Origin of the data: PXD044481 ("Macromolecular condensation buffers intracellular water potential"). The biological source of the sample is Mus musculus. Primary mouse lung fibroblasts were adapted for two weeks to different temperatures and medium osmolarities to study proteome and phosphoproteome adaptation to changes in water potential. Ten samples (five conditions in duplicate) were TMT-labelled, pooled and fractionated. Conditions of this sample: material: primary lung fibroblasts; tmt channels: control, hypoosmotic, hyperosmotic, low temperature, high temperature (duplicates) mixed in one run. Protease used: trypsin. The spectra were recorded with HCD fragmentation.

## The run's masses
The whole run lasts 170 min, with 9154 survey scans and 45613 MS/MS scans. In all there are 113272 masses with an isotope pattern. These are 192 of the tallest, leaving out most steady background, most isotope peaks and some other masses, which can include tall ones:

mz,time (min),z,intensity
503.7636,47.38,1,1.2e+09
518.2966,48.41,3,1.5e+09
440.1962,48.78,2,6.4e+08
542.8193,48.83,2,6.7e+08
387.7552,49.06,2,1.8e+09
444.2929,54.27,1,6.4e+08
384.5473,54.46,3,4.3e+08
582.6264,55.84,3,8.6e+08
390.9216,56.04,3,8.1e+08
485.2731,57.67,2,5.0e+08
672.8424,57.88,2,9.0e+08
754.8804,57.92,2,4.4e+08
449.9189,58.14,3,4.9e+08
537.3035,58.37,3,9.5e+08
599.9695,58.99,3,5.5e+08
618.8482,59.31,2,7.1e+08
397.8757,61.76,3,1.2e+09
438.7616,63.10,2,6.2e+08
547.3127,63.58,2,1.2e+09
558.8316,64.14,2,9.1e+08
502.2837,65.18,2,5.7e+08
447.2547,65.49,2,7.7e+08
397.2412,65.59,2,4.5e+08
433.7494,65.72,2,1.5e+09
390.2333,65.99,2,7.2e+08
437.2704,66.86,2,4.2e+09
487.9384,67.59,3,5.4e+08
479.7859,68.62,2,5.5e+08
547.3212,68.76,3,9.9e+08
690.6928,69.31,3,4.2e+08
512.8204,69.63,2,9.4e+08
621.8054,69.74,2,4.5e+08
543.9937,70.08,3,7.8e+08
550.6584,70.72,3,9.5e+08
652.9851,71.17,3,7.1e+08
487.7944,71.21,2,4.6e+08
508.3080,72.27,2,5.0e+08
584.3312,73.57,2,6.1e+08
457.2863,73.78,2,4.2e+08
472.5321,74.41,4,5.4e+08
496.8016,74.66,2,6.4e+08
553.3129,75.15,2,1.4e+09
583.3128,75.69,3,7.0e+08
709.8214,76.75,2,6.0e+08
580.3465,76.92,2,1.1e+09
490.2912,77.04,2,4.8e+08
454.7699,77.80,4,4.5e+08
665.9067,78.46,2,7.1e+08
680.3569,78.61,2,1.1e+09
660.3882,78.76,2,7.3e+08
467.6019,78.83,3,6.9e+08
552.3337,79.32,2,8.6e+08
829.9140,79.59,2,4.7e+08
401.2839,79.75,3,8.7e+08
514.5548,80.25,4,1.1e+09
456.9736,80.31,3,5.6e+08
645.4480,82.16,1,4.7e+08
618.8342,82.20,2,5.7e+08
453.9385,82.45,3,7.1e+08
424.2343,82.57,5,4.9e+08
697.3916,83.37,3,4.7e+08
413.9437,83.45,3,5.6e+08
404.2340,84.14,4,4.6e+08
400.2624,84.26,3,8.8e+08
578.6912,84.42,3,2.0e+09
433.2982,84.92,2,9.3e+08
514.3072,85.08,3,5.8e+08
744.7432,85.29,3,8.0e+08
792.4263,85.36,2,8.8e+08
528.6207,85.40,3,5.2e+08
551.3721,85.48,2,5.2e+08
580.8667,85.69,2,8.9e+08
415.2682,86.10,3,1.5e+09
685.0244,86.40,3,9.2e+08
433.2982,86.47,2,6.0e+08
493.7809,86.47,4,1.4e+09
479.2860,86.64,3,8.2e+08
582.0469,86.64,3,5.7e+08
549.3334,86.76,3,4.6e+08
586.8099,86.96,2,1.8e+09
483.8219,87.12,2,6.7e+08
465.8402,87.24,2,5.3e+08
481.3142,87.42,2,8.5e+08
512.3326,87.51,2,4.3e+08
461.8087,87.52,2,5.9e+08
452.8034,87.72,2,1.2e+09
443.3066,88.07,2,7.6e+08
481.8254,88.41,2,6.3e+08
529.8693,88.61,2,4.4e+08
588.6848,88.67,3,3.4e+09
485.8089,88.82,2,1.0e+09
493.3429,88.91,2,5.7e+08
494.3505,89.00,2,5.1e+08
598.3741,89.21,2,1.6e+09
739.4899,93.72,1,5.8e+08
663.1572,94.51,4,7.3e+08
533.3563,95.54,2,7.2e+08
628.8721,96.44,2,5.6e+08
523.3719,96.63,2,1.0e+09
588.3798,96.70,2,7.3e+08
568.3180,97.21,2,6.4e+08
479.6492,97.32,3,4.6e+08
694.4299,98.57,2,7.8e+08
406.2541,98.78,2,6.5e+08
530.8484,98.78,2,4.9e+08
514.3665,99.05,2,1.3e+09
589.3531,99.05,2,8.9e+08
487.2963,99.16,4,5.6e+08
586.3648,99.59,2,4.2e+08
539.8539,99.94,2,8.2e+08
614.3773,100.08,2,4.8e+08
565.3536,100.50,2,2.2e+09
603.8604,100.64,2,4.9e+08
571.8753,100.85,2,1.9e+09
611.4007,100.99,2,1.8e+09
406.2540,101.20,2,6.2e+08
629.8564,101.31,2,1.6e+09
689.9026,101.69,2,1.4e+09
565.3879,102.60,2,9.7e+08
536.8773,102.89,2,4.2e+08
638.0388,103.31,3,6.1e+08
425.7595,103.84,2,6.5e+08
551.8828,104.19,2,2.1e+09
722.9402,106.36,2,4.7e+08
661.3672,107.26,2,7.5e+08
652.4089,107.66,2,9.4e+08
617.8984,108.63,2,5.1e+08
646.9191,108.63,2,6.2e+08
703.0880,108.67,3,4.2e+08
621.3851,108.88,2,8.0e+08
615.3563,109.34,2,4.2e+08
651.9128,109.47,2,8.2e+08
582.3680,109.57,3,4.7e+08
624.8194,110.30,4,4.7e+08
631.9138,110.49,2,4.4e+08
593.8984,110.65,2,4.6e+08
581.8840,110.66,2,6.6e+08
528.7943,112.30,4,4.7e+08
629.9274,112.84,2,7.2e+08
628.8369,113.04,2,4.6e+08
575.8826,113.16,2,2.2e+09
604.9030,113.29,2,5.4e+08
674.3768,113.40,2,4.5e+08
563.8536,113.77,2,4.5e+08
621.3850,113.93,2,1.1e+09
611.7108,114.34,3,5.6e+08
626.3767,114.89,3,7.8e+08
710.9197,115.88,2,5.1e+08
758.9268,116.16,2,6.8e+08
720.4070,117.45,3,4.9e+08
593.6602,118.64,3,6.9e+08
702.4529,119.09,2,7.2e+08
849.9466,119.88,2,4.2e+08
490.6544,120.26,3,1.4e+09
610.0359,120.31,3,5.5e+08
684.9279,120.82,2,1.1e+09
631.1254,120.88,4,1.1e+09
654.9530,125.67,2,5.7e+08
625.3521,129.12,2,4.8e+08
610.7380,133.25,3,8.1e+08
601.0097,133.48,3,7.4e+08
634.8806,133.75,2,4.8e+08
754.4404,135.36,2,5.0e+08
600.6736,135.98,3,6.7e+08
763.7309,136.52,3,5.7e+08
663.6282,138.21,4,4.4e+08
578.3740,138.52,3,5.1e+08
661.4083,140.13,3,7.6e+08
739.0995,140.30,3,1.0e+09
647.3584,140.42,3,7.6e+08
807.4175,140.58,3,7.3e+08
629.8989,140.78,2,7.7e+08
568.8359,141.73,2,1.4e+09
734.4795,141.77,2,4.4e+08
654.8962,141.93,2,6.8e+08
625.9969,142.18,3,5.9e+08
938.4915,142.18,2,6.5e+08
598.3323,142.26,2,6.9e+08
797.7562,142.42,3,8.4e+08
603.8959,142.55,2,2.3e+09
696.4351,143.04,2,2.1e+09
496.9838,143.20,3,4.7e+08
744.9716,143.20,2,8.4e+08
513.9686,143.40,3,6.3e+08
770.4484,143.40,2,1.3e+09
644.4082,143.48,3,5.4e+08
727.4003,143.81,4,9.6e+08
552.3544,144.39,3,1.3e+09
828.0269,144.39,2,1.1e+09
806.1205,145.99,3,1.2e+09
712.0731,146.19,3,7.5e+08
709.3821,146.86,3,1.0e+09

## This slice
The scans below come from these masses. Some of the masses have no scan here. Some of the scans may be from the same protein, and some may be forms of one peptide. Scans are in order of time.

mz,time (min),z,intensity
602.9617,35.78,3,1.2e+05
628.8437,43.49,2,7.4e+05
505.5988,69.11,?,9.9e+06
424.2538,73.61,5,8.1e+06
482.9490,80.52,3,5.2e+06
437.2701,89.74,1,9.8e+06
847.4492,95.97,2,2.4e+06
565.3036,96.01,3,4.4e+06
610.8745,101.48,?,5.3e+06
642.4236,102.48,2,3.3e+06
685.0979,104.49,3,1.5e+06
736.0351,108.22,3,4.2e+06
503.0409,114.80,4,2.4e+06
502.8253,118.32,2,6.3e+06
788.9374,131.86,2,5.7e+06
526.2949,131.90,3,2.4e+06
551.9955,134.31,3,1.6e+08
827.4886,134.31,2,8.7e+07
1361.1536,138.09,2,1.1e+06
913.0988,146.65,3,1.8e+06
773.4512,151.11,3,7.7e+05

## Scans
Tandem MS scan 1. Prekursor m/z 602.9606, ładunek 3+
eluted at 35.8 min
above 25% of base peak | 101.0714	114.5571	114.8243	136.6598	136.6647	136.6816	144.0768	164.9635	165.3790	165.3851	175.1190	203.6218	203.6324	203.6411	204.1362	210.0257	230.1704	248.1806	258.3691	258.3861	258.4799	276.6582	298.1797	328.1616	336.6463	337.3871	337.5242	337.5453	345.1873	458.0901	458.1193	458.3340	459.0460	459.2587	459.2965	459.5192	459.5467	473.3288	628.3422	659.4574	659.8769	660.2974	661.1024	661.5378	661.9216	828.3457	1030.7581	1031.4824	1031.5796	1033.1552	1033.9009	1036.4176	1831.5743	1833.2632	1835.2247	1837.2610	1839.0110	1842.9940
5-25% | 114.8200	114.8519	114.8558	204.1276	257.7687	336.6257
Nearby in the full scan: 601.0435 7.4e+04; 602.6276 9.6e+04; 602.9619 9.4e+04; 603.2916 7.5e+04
What each peak is: -
Candidate: unassigned

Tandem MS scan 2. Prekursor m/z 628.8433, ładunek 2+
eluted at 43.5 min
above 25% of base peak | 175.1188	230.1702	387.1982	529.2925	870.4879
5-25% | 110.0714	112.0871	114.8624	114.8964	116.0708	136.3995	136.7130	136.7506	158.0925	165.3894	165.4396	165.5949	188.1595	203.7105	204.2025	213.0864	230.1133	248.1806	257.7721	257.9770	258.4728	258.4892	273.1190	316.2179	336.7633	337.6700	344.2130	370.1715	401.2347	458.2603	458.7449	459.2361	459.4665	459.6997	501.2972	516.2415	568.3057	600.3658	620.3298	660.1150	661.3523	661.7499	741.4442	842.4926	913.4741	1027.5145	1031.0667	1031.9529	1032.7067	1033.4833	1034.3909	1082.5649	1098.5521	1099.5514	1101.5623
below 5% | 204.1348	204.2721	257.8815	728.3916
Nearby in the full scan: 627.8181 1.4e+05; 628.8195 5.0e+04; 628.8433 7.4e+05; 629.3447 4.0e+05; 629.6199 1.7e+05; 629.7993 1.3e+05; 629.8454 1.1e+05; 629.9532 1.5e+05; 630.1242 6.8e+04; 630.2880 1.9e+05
What each peak is: 175.1188 -> y1 +R; 387.1982 -> y3 +PD; 516.2415 -> y4 +E; 728.3916 -> y6 +VI; 913.4741 -> y8 +GQ; 344.2130 -> b1 +[TMT6plex]-N; 401.2347 -> b2 +G; 529.2925 -> b3 +Q; 741.4442 -> b5 +VI; 870.4879 -> b6 +E; 1082.5649 -> b8 +PD; 158.0925 -> y1-17; 273.1190 -> y2-17; 370.1715 -> y3-17; 316.2179 -> a1; 501.2972 -> a3; 842.4926 -> a6; 620.3298 -> p-17^2; 213.0864 -> internal PD; 112.0871 -> R-17 immonium; 230.1702 -> cleaved tag
Candidate: [TMT6plex]-NGQVIEPDR [99%]

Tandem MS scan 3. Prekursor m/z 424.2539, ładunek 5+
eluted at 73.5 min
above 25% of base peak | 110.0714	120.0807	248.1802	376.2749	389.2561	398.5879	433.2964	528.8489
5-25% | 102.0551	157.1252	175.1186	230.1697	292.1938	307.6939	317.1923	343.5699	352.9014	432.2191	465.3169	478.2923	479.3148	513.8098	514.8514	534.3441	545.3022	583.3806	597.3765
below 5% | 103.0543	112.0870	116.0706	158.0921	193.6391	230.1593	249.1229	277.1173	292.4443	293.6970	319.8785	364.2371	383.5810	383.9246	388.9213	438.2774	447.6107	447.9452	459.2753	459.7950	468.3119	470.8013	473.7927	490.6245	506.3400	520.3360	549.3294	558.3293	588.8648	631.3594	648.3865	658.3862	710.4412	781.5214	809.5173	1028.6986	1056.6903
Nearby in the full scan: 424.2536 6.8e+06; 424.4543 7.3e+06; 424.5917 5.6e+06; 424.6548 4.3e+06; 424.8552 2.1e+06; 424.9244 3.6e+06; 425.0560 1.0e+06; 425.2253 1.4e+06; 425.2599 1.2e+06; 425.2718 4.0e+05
What each peak is: 175.1186 -> y1 +R; 193.6391 -> b1^2 +[TMT6plex]-R; 307.6939 -> b3^2 +VE; 364.2371 -> b4^2 +L; 478.2923 -> b6^2 +LD; 513.8098 -> b7^2 +A; 549.3294 -> b8^2 +A; 158.0921 -> y1-17; 468.3119 -> b2-17; 710.4412 -> b4-17; 102.0551 -> E immonium; 112.0870 -> R-17 immonium; 120.0807 -> F immonium; 230.1697 -> cleaved tag
Candidate: [TMT6plex]-RVELLDAARAGGEFLLR at M+2 [60%] / anything else [40%]

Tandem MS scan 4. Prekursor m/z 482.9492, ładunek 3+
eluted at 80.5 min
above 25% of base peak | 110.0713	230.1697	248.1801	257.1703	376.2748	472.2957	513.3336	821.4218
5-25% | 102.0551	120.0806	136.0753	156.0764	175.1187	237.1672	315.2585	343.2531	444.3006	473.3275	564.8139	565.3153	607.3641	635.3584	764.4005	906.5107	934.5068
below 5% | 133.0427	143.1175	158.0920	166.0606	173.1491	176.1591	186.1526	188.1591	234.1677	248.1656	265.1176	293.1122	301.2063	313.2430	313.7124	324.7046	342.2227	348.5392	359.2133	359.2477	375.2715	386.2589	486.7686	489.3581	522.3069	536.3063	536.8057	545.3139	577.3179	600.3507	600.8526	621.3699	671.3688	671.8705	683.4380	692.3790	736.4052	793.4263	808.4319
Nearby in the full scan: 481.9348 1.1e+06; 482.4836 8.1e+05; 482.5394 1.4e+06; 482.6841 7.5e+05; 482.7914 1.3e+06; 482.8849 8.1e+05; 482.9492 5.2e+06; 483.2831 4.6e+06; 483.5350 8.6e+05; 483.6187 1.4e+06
What each peak is: 376.2748 -> y1 +K[TMT6plex]; 513.3336 -> y2 +H; 257.1703 -> y2^2; 313.7124 -> y3^2 +L; 683.4380 -> y4 +G; 342.2227 -> y4^2; 343.2531 -> b1 +[TMT6plex]-L; 472.2957 -> b2 +E; 635.3584 -> b3 +Y; 764.4005 -> b4 +E; 821.4218 -> b5 +G; 934.5068 -> b6 +L; 359.2477 -> y1-17; 315.2585 -> a1; 444.3006 -> a2; 607.3641 -> a3; 736.4052 -> a4; 793.4263 -> a5; 906.5107 -> a6; 265.1176 -> internal EY-28; 293.1122 -> internal EY; 102.0551 -> E immonium; 110.0713 -> H immonium; 136.0753 -> Y immonium; 230.1697 -> cleaved tag
Candidate: [TMT6plex]-LEYEGLHK[TMT6plex] [99%]

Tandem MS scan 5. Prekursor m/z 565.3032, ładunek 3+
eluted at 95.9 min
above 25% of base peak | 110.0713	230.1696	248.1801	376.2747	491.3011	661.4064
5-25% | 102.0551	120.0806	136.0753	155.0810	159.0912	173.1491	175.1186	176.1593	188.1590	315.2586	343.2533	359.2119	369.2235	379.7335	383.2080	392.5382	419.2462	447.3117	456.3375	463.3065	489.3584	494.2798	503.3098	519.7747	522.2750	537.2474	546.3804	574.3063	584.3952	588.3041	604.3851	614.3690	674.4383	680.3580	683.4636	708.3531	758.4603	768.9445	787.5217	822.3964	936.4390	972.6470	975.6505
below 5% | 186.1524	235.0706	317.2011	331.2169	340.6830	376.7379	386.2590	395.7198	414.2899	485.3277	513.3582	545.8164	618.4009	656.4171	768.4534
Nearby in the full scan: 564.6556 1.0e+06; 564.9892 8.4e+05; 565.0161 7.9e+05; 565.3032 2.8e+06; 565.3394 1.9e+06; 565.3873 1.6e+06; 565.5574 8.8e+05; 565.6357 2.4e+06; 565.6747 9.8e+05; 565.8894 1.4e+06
What each peak is: 376.2747 -> y1 +K[TMT6plex]; 491.3011 -> y2 +D; 604.3851 -> y3 +L; 661.4064 -> y4 +G; 758.4603 -> y5 +P; 379.7335 -> y5^2; 359.2119 -> b1 +[TMT6plex]-E; 522.2750 -> b2 +Y; 708.3531 -> b3 +W; 822.3964 -> b4 +N; 936.4390 -> b5 +N; 331.2169 -> a1; 494.2798 -> a2; 680.3580 -> a3; 102.0551 -> E immonium; 136.0753 -> Y immonium; 159.0912 -> W immonium; 230.1696 -> cleaved tag
Candidate: [TMT6plex]-EYWNNPGLDK[TMT6plex] [99%]

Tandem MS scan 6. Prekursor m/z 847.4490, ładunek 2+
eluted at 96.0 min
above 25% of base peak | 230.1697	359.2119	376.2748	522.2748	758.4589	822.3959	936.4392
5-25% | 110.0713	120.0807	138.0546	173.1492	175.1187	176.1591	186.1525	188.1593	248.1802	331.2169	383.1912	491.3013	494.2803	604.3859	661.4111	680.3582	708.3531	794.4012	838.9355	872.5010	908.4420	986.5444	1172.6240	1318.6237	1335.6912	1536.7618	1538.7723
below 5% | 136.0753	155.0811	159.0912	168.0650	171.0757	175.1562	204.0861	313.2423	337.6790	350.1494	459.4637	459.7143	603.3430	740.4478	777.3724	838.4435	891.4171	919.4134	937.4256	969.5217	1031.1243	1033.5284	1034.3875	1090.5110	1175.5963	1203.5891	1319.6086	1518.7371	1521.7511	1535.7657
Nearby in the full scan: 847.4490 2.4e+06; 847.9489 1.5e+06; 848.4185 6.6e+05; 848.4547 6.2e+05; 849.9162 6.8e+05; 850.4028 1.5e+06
Same neutral mass as scan 5, in a different charge state and at about the same time. Recurring here: that scan's b3, b4, b5, y1, y2, y3, y4 and y5.
What each peak is: 376.2748 -> y1 +K[TMT6plex]; 491.3013 -> y2 +D; 604.3859 -> y3 +L; 661.4111 -> y4 +G; 758.4589 -> y5 +P; 872.5010 -> y6 +N; 986.5444 -> y7 +N; 1172.6240 -> y8 +W; 1335.6912 -> y9 +Y; 359.2119 -> b1 +[TMT6plex]-E; 522.2748 -> b2 +Y; 708.3531 -> b3 +W; 822.3959 -> b4 +N; 936.4392 -> b5 +N; 1090.5110 -> b7 +PG; 1203.5891 -> b8 +L; 1318.6237 -> b9 +D; 740.4478 -> y5-18; 969.5217 -> y7-17; 919.4134 -> b5-17; 331.2169 -> a1; 494.2803 -> a2; 680.3582 -> a3; 794.4012 -> a4; 908.4420 -> a5; 1175.5963 -> a8; 838.4435 -> p-18^2; 838.9355 -> p-17^2; 155.0811 -> internal PG; 350.1494 -> internal YW; 383.1912 -> internal PGLD; 136.0753 -> Y immonium; 159.0912 -> W immonium; 230.1697 -> cleaved tag
Candidate: [TMT6plex]-EYWNNPGLDK[TMT6plex] [99%]

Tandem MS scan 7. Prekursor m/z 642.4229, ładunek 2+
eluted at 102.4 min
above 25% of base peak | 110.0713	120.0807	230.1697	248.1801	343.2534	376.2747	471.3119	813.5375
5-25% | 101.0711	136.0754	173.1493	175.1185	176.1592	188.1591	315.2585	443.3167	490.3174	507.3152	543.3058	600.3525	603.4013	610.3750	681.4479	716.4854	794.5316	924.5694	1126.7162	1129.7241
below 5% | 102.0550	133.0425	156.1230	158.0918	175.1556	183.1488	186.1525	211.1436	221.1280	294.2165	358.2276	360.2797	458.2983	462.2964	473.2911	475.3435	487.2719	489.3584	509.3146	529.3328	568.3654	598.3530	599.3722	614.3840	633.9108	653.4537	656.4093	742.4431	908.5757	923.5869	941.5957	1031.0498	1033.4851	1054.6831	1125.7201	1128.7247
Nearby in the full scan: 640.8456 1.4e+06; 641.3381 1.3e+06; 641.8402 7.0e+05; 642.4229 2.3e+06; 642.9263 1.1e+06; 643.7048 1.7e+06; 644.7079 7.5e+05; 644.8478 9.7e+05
What each peak is: 376.2747 -> y1 +K[TMT6plex]; 490.3174 -> y2 +N; 603.4013 -> y3 +L; 716.4854 -> y4 +L; 813.5375 -> y5 +P; 941.5957 -> y6 +Q; 343.2534 -> b1 +[TMT6plex]-L; 471.3119 -> b2 +Q; 568.3654 -> b3 +P; 681.4479 -> b4 +L; 794.5316 -> b5 +L; 908.5757 -> b6 +N; 473.2911 -> y2-17; 924.5694 -> y6-17; 315.2585 -> a1; 443.3167 -> a2; 653.4537 -> a4; 633.9108 -> p-17^2; 101.0711 -> Q immonium; 230.1697 -> cleaved tag
Candidate: [TMT6plex]-LQPLLNK[TMT6plex] [99%]

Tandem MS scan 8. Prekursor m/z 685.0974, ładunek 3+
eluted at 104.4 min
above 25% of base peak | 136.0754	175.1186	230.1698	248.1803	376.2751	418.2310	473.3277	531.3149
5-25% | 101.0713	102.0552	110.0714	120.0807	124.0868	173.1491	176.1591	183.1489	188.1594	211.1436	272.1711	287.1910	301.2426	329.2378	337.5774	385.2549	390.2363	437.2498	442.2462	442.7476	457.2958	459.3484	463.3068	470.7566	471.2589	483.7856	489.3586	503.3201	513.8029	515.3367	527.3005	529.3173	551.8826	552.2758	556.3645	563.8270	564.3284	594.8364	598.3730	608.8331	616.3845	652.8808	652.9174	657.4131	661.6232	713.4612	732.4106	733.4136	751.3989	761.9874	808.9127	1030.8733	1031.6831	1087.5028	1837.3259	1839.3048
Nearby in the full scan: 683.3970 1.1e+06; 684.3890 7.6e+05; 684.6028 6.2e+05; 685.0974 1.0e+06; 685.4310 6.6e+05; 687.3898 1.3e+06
What each peak is: 376.2751 -> y1 +K[TMT6plex]; 473.3277 -> y2 +P; 713.4612 -> y9^2; 761.9874 -> y10^2 +P; 287.1910 -> b1 +[TMT6plex]-G; 418.2310 -> b2 +M; 531.3149 -> b3 +I; 390.2363 -> a2; 503.3201 -> a3; 101.0713 -> Q immonium; 230.1698 -> cleaved tag
Candidate: [TMT6plex]-GMIPPGTQLVK[TMT6plex]PK[TMT6plex] [99%]

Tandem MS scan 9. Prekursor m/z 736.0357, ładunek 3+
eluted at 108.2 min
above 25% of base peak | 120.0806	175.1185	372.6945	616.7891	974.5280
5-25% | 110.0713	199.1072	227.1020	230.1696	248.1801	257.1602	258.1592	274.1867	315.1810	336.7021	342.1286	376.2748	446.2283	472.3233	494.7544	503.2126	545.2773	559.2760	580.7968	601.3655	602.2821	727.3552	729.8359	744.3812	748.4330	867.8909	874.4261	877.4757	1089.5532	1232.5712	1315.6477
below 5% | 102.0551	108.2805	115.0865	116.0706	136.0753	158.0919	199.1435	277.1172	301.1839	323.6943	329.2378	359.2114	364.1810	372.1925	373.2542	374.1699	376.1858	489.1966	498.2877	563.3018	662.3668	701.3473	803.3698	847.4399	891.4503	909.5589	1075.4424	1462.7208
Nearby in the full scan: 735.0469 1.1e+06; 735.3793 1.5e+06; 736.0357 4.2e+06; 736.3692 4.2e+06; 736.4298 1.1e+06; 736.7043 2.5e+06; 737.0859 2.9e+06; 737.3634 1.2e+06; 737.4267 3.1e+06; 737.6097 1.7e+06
What each peak is: 175.1185 -> y1 +R; 274.1867 -> y2 +V; 373.2542 -> y3 +V; 472.3233 -> y4 +V; 601.3655 -> y5 +E; 301.1839 -> y5^2; 748.4330 -> y6 +F; 877.4757 -> y7 +E; 974.5280 -> y8 +P; 1089.5532 -> y9 +D; 545.2773 -> y9^2; 1315.6477 -> y11 +PE; 1462.7208 -> y12 +F; 359.2114 -> b1 +[TMT6plex]-E; 258.1592 -> b2^2 +R; 315.1810 -> b3^2 +N; 744.3812 -> b4 +D; 372.6945 -> b4^2; 891.4503 -> b5 +F; 446.2283 -> b5^2; 494.7544 -> b6^2 +P; 559.2760 -> b7^2 +E; 1232.5712 -> b8 +D; 616.7891 -> b8^2; 729.8359 -> b10^2 +PE; 803.3698 -> b11^2 +F; 867.8909 -> b12^2 +E; 158.0919 -> y1-17; 257.1602 -> y2-17; 498.2877 -> b2-17; 727.3552 -> b4-17; 364.1810 -> b4-17^2; 874.4261 -> b5-17; 199.1072 -> internal PE-28; 199.1435 -> internal VV; 227.1020 -> internal PE; 277.1172 -> internal EF; 342.1286 -> internal PED; 374.1699 -> internal FPE; 376.1858 -> internal FEV; 489.1966 -> internal DFPE; 503.2126 -> internal PEFE; 602.2821 -> internal PEFEV; 701.3473 -> internal PEFEVV; 102.0551 -> E immonium; 120.0806 -> F immonium; 230.1696 -> cleaved tag
Candidate: [TMT6plex]-ERNDFPEDPEFEVVVR [99%]

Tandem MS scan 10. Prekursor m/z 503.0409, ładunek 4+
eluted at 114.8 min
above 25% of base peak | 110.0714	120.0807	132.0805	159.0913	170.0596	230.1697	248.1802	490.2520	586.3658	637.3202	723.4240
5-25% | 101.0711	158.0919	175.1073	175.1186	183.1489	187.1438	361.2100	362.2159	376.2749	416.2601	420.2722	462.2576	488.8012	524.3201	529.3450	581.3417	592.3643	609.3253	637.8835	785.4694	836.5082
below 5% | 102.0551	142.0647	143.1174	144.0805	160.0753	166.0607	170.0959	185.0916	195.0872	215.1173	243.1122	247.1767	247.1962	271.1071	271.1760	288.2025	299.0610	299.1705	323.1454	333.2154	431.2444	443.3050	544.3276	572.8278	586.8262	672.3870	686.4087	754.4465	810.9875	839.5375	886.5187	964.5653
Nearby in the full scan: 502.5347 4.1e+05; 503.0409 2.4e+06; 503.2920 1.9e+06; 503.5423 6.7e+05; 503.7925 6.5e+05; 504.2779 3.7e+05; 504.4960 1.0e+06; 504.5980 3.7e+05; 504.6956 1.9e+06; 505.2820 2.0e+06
What each peak is: 175.1186 -> y1 +R; 288.2025 -> y2 +L; 416.2601 -> y3 +Q; 529.3450 -> y4 +L; 586.3658 -> y5 +G; 723.4240 -> y6 +H; 362.2159 -> y6^2; 836.5082 -> y7 +L; 964.5653 -> y8 +Q; 158.0919 -> y1-17; 271.1760 -> y2-17; 299.1705 -> internal GLQ; 101.0711 -> Q immonium; 110.0714 -> H immonium; 159.0913 -> W immonium; 230.1697 -> cleaved tag
Candidate: [TMT6plex]-WTTLNSLQLHGLQLR [98%]

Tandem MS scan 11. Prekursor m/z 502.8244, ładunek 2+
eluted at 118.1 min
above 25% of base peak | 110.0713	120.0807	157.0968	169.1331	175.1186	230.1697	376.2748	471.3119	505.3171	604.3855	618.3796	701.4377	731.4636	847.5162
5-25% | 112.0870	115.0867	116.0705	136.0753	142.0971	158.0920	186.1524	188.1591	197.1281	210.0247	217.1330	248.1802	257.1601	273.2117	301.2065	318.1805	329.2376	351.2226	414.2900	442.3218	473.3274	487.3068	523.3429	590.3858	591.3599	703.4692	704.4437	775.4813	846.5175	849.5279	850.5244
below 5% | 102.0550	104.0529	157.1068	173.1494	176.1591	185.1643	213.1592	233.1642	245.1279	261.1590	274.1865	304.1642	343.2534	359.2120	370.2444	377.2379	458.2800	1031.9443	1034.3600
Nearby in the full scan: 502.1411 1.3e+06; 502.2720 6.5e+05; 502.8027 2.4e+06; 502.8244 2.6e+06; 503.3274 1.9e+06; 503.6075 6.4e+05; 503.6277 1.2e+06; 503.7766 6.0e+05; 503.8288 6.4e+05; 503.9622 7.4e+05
What each peak is: 175.1186 -> y1 +R; 274.1865 -> y2 +V; 591.3599 -> y5 +GFL; 704.4437 -> y6 +L; 301.2065 -> b1 +[TMT6plex]-A; 414.2900 -> b2 +L; 471.3119 -> b3 +G; 618.3796 -> b4 +F; 731.4636 -> b5 +L; 157.1068 -> y1-18; 158.0920 -> y1-17; 257.1601 -> y2-17; 370.2444 -> y3-17; 273.2117 -> a1; 590.3858 -> a4; 703.4692 -> a5; 318.1805 -> internal LGF; 112.0870 -> R-17 immonium; 120.0807 -> F immonium; 230.1697 -> cleaved tag
Candidate: [TMT6plex]-ALGFLVR [99%]

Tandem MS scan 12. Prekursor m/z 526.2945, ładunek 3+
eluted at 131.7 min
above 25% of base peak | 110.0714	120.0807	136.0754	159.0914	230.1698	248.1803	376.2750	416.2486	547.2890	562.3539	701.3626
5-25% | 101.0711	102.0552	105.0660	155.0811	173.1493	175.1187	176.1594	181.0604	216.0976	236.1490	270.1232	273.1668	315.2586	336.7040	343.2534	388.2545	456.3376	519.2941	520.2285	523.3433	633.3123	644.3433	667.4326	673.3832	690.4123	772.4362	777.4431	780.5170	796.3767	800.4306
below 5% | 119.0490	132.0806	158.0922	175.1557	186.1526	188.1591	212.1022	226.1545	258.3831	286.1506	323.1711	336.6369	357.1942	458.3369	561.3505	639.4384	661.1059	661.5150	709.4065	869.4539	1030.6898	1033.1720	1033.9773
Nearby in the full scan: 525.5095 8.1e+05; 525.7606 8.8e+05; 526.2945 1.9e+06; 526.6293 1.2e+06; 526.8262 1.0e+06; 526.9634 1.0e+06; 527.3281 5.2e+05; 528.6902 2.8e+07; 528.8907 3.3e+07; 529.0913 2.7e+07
What each peak is: 376.2750 -> y1 +K[TMT6plex]; 562.3539 -> y2 +W; 690.4123 -> y3 +Q; 777.4431 -> y4 +S; 416.2486 -> b1 +[TMT6plex]-W; 547.2890 -> b2 +M; 644.3433 -> b3 +P; 701.3626 -> b4 +G; 800.4306 -> b5 +V; 273.1668 -> y2-17^2; 673.3832 -> y3-17; 869.4539 -> b6-18; 388.2545 -> a1; 519.2941 -> a2; 772.4362 -> a5; 155.0811 -> internal PG; 216.0976 -> internal SQ; 101.0711 -> Q immonium; 159.0914 -> W immonium; 230.1698 -> cleaved tag
Candidate: [TMT6plex]-WMPGVSQWK[TMT6plex] [99%]

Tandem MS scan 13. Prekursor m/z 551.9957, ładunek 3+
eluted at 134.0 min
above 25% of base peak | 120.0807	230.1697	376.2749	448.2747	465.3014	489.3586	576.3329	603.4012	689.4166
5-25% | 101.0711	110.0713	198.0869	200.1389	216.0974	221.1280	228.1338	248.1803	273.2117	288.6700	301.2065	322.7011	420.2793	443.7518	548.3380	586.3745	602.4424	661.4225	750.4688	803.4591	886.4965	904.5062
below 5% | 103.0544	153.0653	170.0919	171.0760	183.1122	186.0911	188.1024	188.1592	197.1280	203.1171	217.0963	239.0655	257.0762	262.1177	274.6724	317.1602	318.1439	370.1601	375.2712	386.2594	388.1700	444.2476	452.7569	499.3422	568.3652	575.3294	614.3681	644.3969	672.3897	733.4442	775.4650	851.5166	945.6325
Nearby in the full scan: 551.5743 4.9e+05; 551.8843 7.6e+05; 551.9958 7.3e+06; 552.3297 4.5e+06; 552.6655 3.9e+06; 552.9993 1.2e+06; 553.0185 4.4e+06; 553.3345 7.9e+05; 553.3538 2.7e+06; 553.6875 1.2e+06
What each peak is: 376.2749 -> y1 +K[TMT6plex]; 489.3586 -> y2 +L; 603.4012 -> y3 +N; 750.4688 -> y4 +F; 851.5166 -> y5 +T; 301.2065 -> b1 +[TMT6plex]-A; 448.2747 -> b2 +F; 576.3329 -> b3 +Q; 689.4166 -> b4 +I; 803.4591 -> b5 +N; 904.5062 -> b6 +T; 586.3745 -> y3-17; 733.4442 -> y4-17; 672.3897 -> b4-17; 886.4965 -> b6-18; 273.2117 -> a1; 420.2793 -> a2; 548.3380 -> a3; 661.4225 -> a4; 775.4650 -> a5; 188.1024 -> internal NT-28; 198.0869 -> internal NT-18; 200.1389 -> internal IN-28; 216.0974 -> internal NT; 228.1338 -> internal IN; 262.1177 -> internal FN; 101.0711 -> Q immonium; 120.0807 -> F immonium; 230.1697 -> cleaved tag
Candidate: [TMT6plex]-AFQINTFNLK[TMT6plex] [99%]

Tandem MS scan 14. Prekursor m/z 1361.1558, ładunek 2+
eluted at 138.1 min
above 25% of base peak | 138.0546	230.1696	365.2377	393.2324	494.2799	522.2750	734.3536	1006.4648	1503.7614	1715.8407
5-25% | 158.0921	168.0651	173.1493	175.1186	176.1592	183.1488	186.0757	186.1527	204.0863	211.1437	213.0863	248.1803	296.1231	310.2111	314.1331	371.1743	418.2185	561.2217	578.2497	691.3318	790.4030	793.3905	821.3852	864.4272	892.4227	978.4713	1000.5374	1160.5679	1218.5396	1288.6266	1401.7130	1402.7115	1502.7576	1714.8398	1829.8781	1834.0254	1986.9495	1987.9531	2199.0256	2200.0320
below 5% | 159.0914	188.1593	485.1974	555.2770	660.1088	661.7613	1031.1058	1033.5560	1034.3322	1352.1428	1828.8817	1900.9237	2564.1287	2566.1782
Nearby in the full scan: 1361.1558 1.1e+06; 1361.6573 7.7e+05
What each peak is: 175.1186 -> y1 +R; 418.2185 -> y3 +GW; 578.2497 -> y4 +C[Carbamidomethyl]; 691.3318 -> y5 +L; 790.4030 -> y6 +V; 1000.5374 -> y8 +PI; 1160.5679 -> y9 +C[Carbamidomethyl]; 1288.6266 -> y10 +Q; 1401.7130 -> y11 +L; 1502.7576 -> y12 +T; 1714.8398 -> y14 +PD; 1828.8817 -> y15 +N; 1986.9495 -> y17 +SA; 2199.0256 -> y19 +PD; 393.2324 -> b1 +[TMT6plex]-Y; 522.2750 -> b2 +E; 734.3536 -> b4 +PD; 821.3852 -> b5 +S; 892.4227 -> b6 +A; 1006.4648 -> b7 +N; 1218.5396 -> b9 +PD; 158.0921 -> y1-17; 561.2217 -> y4-17; 365.2377 -> a1; 494.2799 -> a2; 793.3905 -> a5; 864.4272 -> a6; 978.4713 -> a7; 1352.1428 -> p-17^2; 183.1488 -> internal PI-28; 211.1437 -> internal PI; 213.0863 -> internal PD; 296.1231 -> internal PDT-18; 310.2111 -> internal PIV; 314.1331 -> internal PDT; 371.1743 -> internal C[Carbamidomethyl]PI; 485.1974 -> internal PDSAN; 555.2770 -> internal PDTLQ; 159.0914 -> W immonium; 230.1696 -> cleaved tag; 1402.7115 -> y11 isotope; 1503.7614 -> y12 isotope; 1715.8407 -> y14 isotope; 1829.8781 -> y15 isotope; 1987.9531 -> y17 isotope; 2200.0320 -> y19 isotope
Candidate: [TMT6plex]-YEPDSANPDTLQC[Carbamidomethyl]PIVLC[Carbamidomethyl]GWR at M+1 [99%]

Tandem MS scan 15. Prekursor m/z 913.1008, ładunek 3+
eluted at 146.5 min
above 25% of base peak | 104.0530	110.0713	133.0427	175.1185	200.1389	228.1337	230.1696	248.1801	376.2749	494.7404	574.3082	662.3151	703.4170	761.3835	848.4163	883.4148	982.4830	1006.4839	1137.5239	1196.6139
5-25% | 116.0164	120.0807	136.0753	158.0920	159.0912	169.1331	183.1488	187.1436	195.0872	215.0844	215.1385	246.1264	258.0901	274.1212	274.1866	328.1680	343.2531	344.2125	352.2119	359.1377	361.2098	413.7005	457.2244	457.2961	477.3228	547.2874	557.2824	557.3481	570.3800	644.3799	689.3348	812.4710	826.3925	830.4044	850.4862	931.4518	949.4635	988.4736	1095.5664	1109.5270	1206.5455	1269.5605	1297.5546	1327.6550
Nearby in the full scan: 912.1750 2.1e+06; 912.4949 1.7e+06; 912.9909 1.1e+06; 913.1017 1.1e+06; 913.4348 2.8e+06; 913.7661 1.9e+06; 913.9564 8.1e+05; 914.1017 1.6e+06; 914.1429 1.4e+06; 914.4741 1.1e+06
What each peak is: 175.1185 -> y1 +R; 274.1866 -> y2 +V; 574.3082 -> y4 +NW; 689.3348 -> y5 +D; 826.3925 -> y6 +H; 413.7005 -> y6^2; 883.4148 -> y7 +G; 982.4830 -> y8 +V; 1095.5664 -> y9 +L; 1196.6139 -> y10 +T; 1327.6550 -> y11 +M; 361.2098 -> b1 +[TMT6plex]-M; 547.2874 -> b2 +W; 662.3151 -> b3 +D; 761.3835 -> b4 +V; 848.4163 -> b5 +S; 949.4635 -> b6 +T; 1006.4839 -> b7 +G; 1137.5239 -> b8 +M; 1297.5546 -> b9 +C[Carbamidomethyl]; 158.0920 -> y1-17; 557.2824 -> y4-17; 830.4044 -> b5-18; 931.4518 -> b6-18; 988.4736 -> b7-18; 1109.5270 -> a8; 1269.5605 -> a9; 187.1436 -> internal TL-28; 195.0872 -> internal GH; 215.1385 -> internal TL; 246.1264 -> internal C[Carbamidomethyl]L-28; 274.1212 -> internal C[Carbamidomethyl]L; 104.0530 -> M immonium; 110.0713 -> H immonium; 133.0427 -> C(cam) immonium; 159.0912 -> W immonium; 230.1696 -> cleaved tag
Candidate: [TMT6plex]-MWDVSTGMC[Carbamidomethyl]LMTLVGHDNWVR [99%]

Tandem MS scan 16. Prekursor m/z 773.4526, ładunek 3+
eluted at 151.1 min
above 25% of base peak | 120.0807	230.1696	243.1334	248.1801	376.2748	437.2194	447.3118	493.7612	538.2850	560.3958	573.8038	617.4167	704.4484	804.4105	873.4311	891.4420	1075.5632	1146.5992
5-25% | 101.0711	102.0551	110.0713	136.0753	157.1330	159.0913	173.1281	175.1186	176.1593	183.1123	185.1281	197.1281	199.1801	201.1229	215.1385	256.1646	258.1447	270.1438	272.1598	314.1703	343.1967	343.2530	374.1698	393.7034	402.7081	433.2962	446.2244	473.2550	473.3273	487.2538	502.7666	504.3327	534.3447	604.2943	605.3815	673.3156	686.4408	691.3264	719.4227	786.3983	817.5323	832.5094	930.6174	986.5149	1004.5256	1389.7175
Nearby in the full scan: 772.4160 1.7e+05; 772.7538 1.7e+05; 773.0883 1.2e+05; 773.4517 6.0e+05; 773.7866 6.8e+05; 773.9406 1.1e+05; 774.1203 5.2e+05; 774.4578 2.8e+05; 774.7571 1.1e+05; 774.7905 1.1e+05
What each peak is: 376.2748 -> y1 +K[TMT6plex]; 447.3118 -> y2 +A; 560.3958 -> y3 +L; 617.4167 -> y4 +G; 704.4484 -> y5 +S; 817.5323 -> y6 +L; 930.6174 -> y7 +L; 473.2550 -> b2 +[TMT6plex]-QD; 604.2943 -> b3 +M; 691.3264 -> b4 +S; 804.4105 -> b5 +I; 891.4420 -> b6 +S; 1004.5256 -> b7 +L; 1075.5632 -> b8 +A; 1146.5992 -> b9 +A; 686.4408 -> y5-18; 673.3156 -> b4-18; 786.3983 -> b5-18; 873.4311 -> b6-18; 986.5149 -> b7-18; 157.1330 -> internal LA-28; 173.1281 -> internal SI-28; 183.1123 -> internal SI-18; 185.1281 -> internal LA; 201.1229 -> internal SI; 215.1385 -> internal LE-28; 243.1334 -> internal LE; 256.1646 -> internal LAA; 258.1447 -> internal LSG; 272.1598 -> internal SLA; 314.1703 -> internal ALE; 343.1967 -> internal SLAA; 101.0711 -> Q immonium; 102.0551 -> E immonium; 230.1696 -> cleaved tag
Candidate: [TMT6plex]-QDMSISLAALELLSGLAK[TMT6plex] [99%]

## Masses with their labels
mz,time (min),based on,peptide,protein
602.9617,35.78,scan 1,not assigned,-
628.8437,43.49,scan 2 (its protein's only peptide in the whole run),[TMT6plex]-NGQVIEPDR,Zc3h7a (rests on one peptide)
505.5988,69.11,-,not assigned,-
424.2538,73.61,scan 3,[TMT6plex]-RVELLDAARAGGEFLLR at M+2 (uncertain),"Renbp, if the peptide is right"
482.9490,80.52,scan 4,[TMT6plex]-LEYEGLHK[TMT6plex],Mycbp2
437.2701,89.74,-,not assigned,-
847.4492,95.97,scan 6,[TMT6plex]-EYWNNPGLDK[TMT6plex],Kri1
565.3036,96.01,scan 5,[TMT6plex]-EYWNNPGLDK[TMT6plex],Kri1
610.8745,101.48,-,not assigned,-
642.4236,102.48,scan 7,[TMT6plex]-LQPLLNK[TMT6plex],Nf1
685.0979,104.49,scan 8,[TMT6plex]-GMIPPGTQLVK[TMT6plex]PK[TMT6plex],Mycbp2
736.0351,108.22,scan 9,[TMT6plex]-ERNDFPEDPEFEVVVR,Pi4k2a
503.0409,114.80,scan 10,[TMT6plex]-WTTLNSLQLHGLQLR,Nsun2
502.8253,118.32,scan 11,[TMT6plex]-ALGFLVR,Ralgapb
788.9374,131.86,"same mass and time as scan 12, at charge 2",[TMT6plex]-WMPGVSQWK[TMT6plex],Nsun2
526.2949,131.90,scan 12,[TMT6plex]-WMPGVSQWK[TMT6plex],Nsun2
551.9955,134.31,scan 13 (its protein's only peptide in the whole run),[TMT6plex]-AFQINTFNLK[TMT6plex],Lamp2 (rests on one peptide)
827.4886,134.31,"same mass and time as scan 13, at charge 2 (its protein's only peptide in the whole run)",[TMT6plex]-AFQINTFNLK[TMT6plex],Lamp2 (rests on one peptide)
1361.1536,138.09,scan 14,[TMT6plex]-YEPDSANPDTLQC[Carbamidomethyl]PIVLC[Carbamidomethyl]GWR at M+1,Nsun2
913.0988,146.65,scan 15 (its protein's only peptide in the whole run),[TMT6plex]-MWDVSTGMC[Carbamidomethyl]LMTLVGHDNWVR,Pafah1b1 (rests on one peptide)
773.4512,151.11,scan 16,[TMT6plex]-QDMSISLAALELLSGLAK[TMT6plex],Ralgapb

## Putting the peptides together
- Scans 4 and 8: 2 peptides of E3 ubiquitin-protein ligase MYCBP2 (Mycbp2, Q7TPH6). These scans cover residues 2443-2455 and 4580-4587 of its 4749 residues.
- Scans 10, 12 and 14: 3 peptides of RNA cytosine C(5)-methyltransferase NSUN2 (Nsun2, Q1HFZ0). These scans cover residues 287-301, 357-365 and 660-680 of its 757 residues.
- Scans 11 and 16: 2 peptides of Ral GTPase-activating protein subunit beta (Ralgapb, Q8BQZ4). These scans cover residues 765-782 and 1419-1425 of its 1484 residues.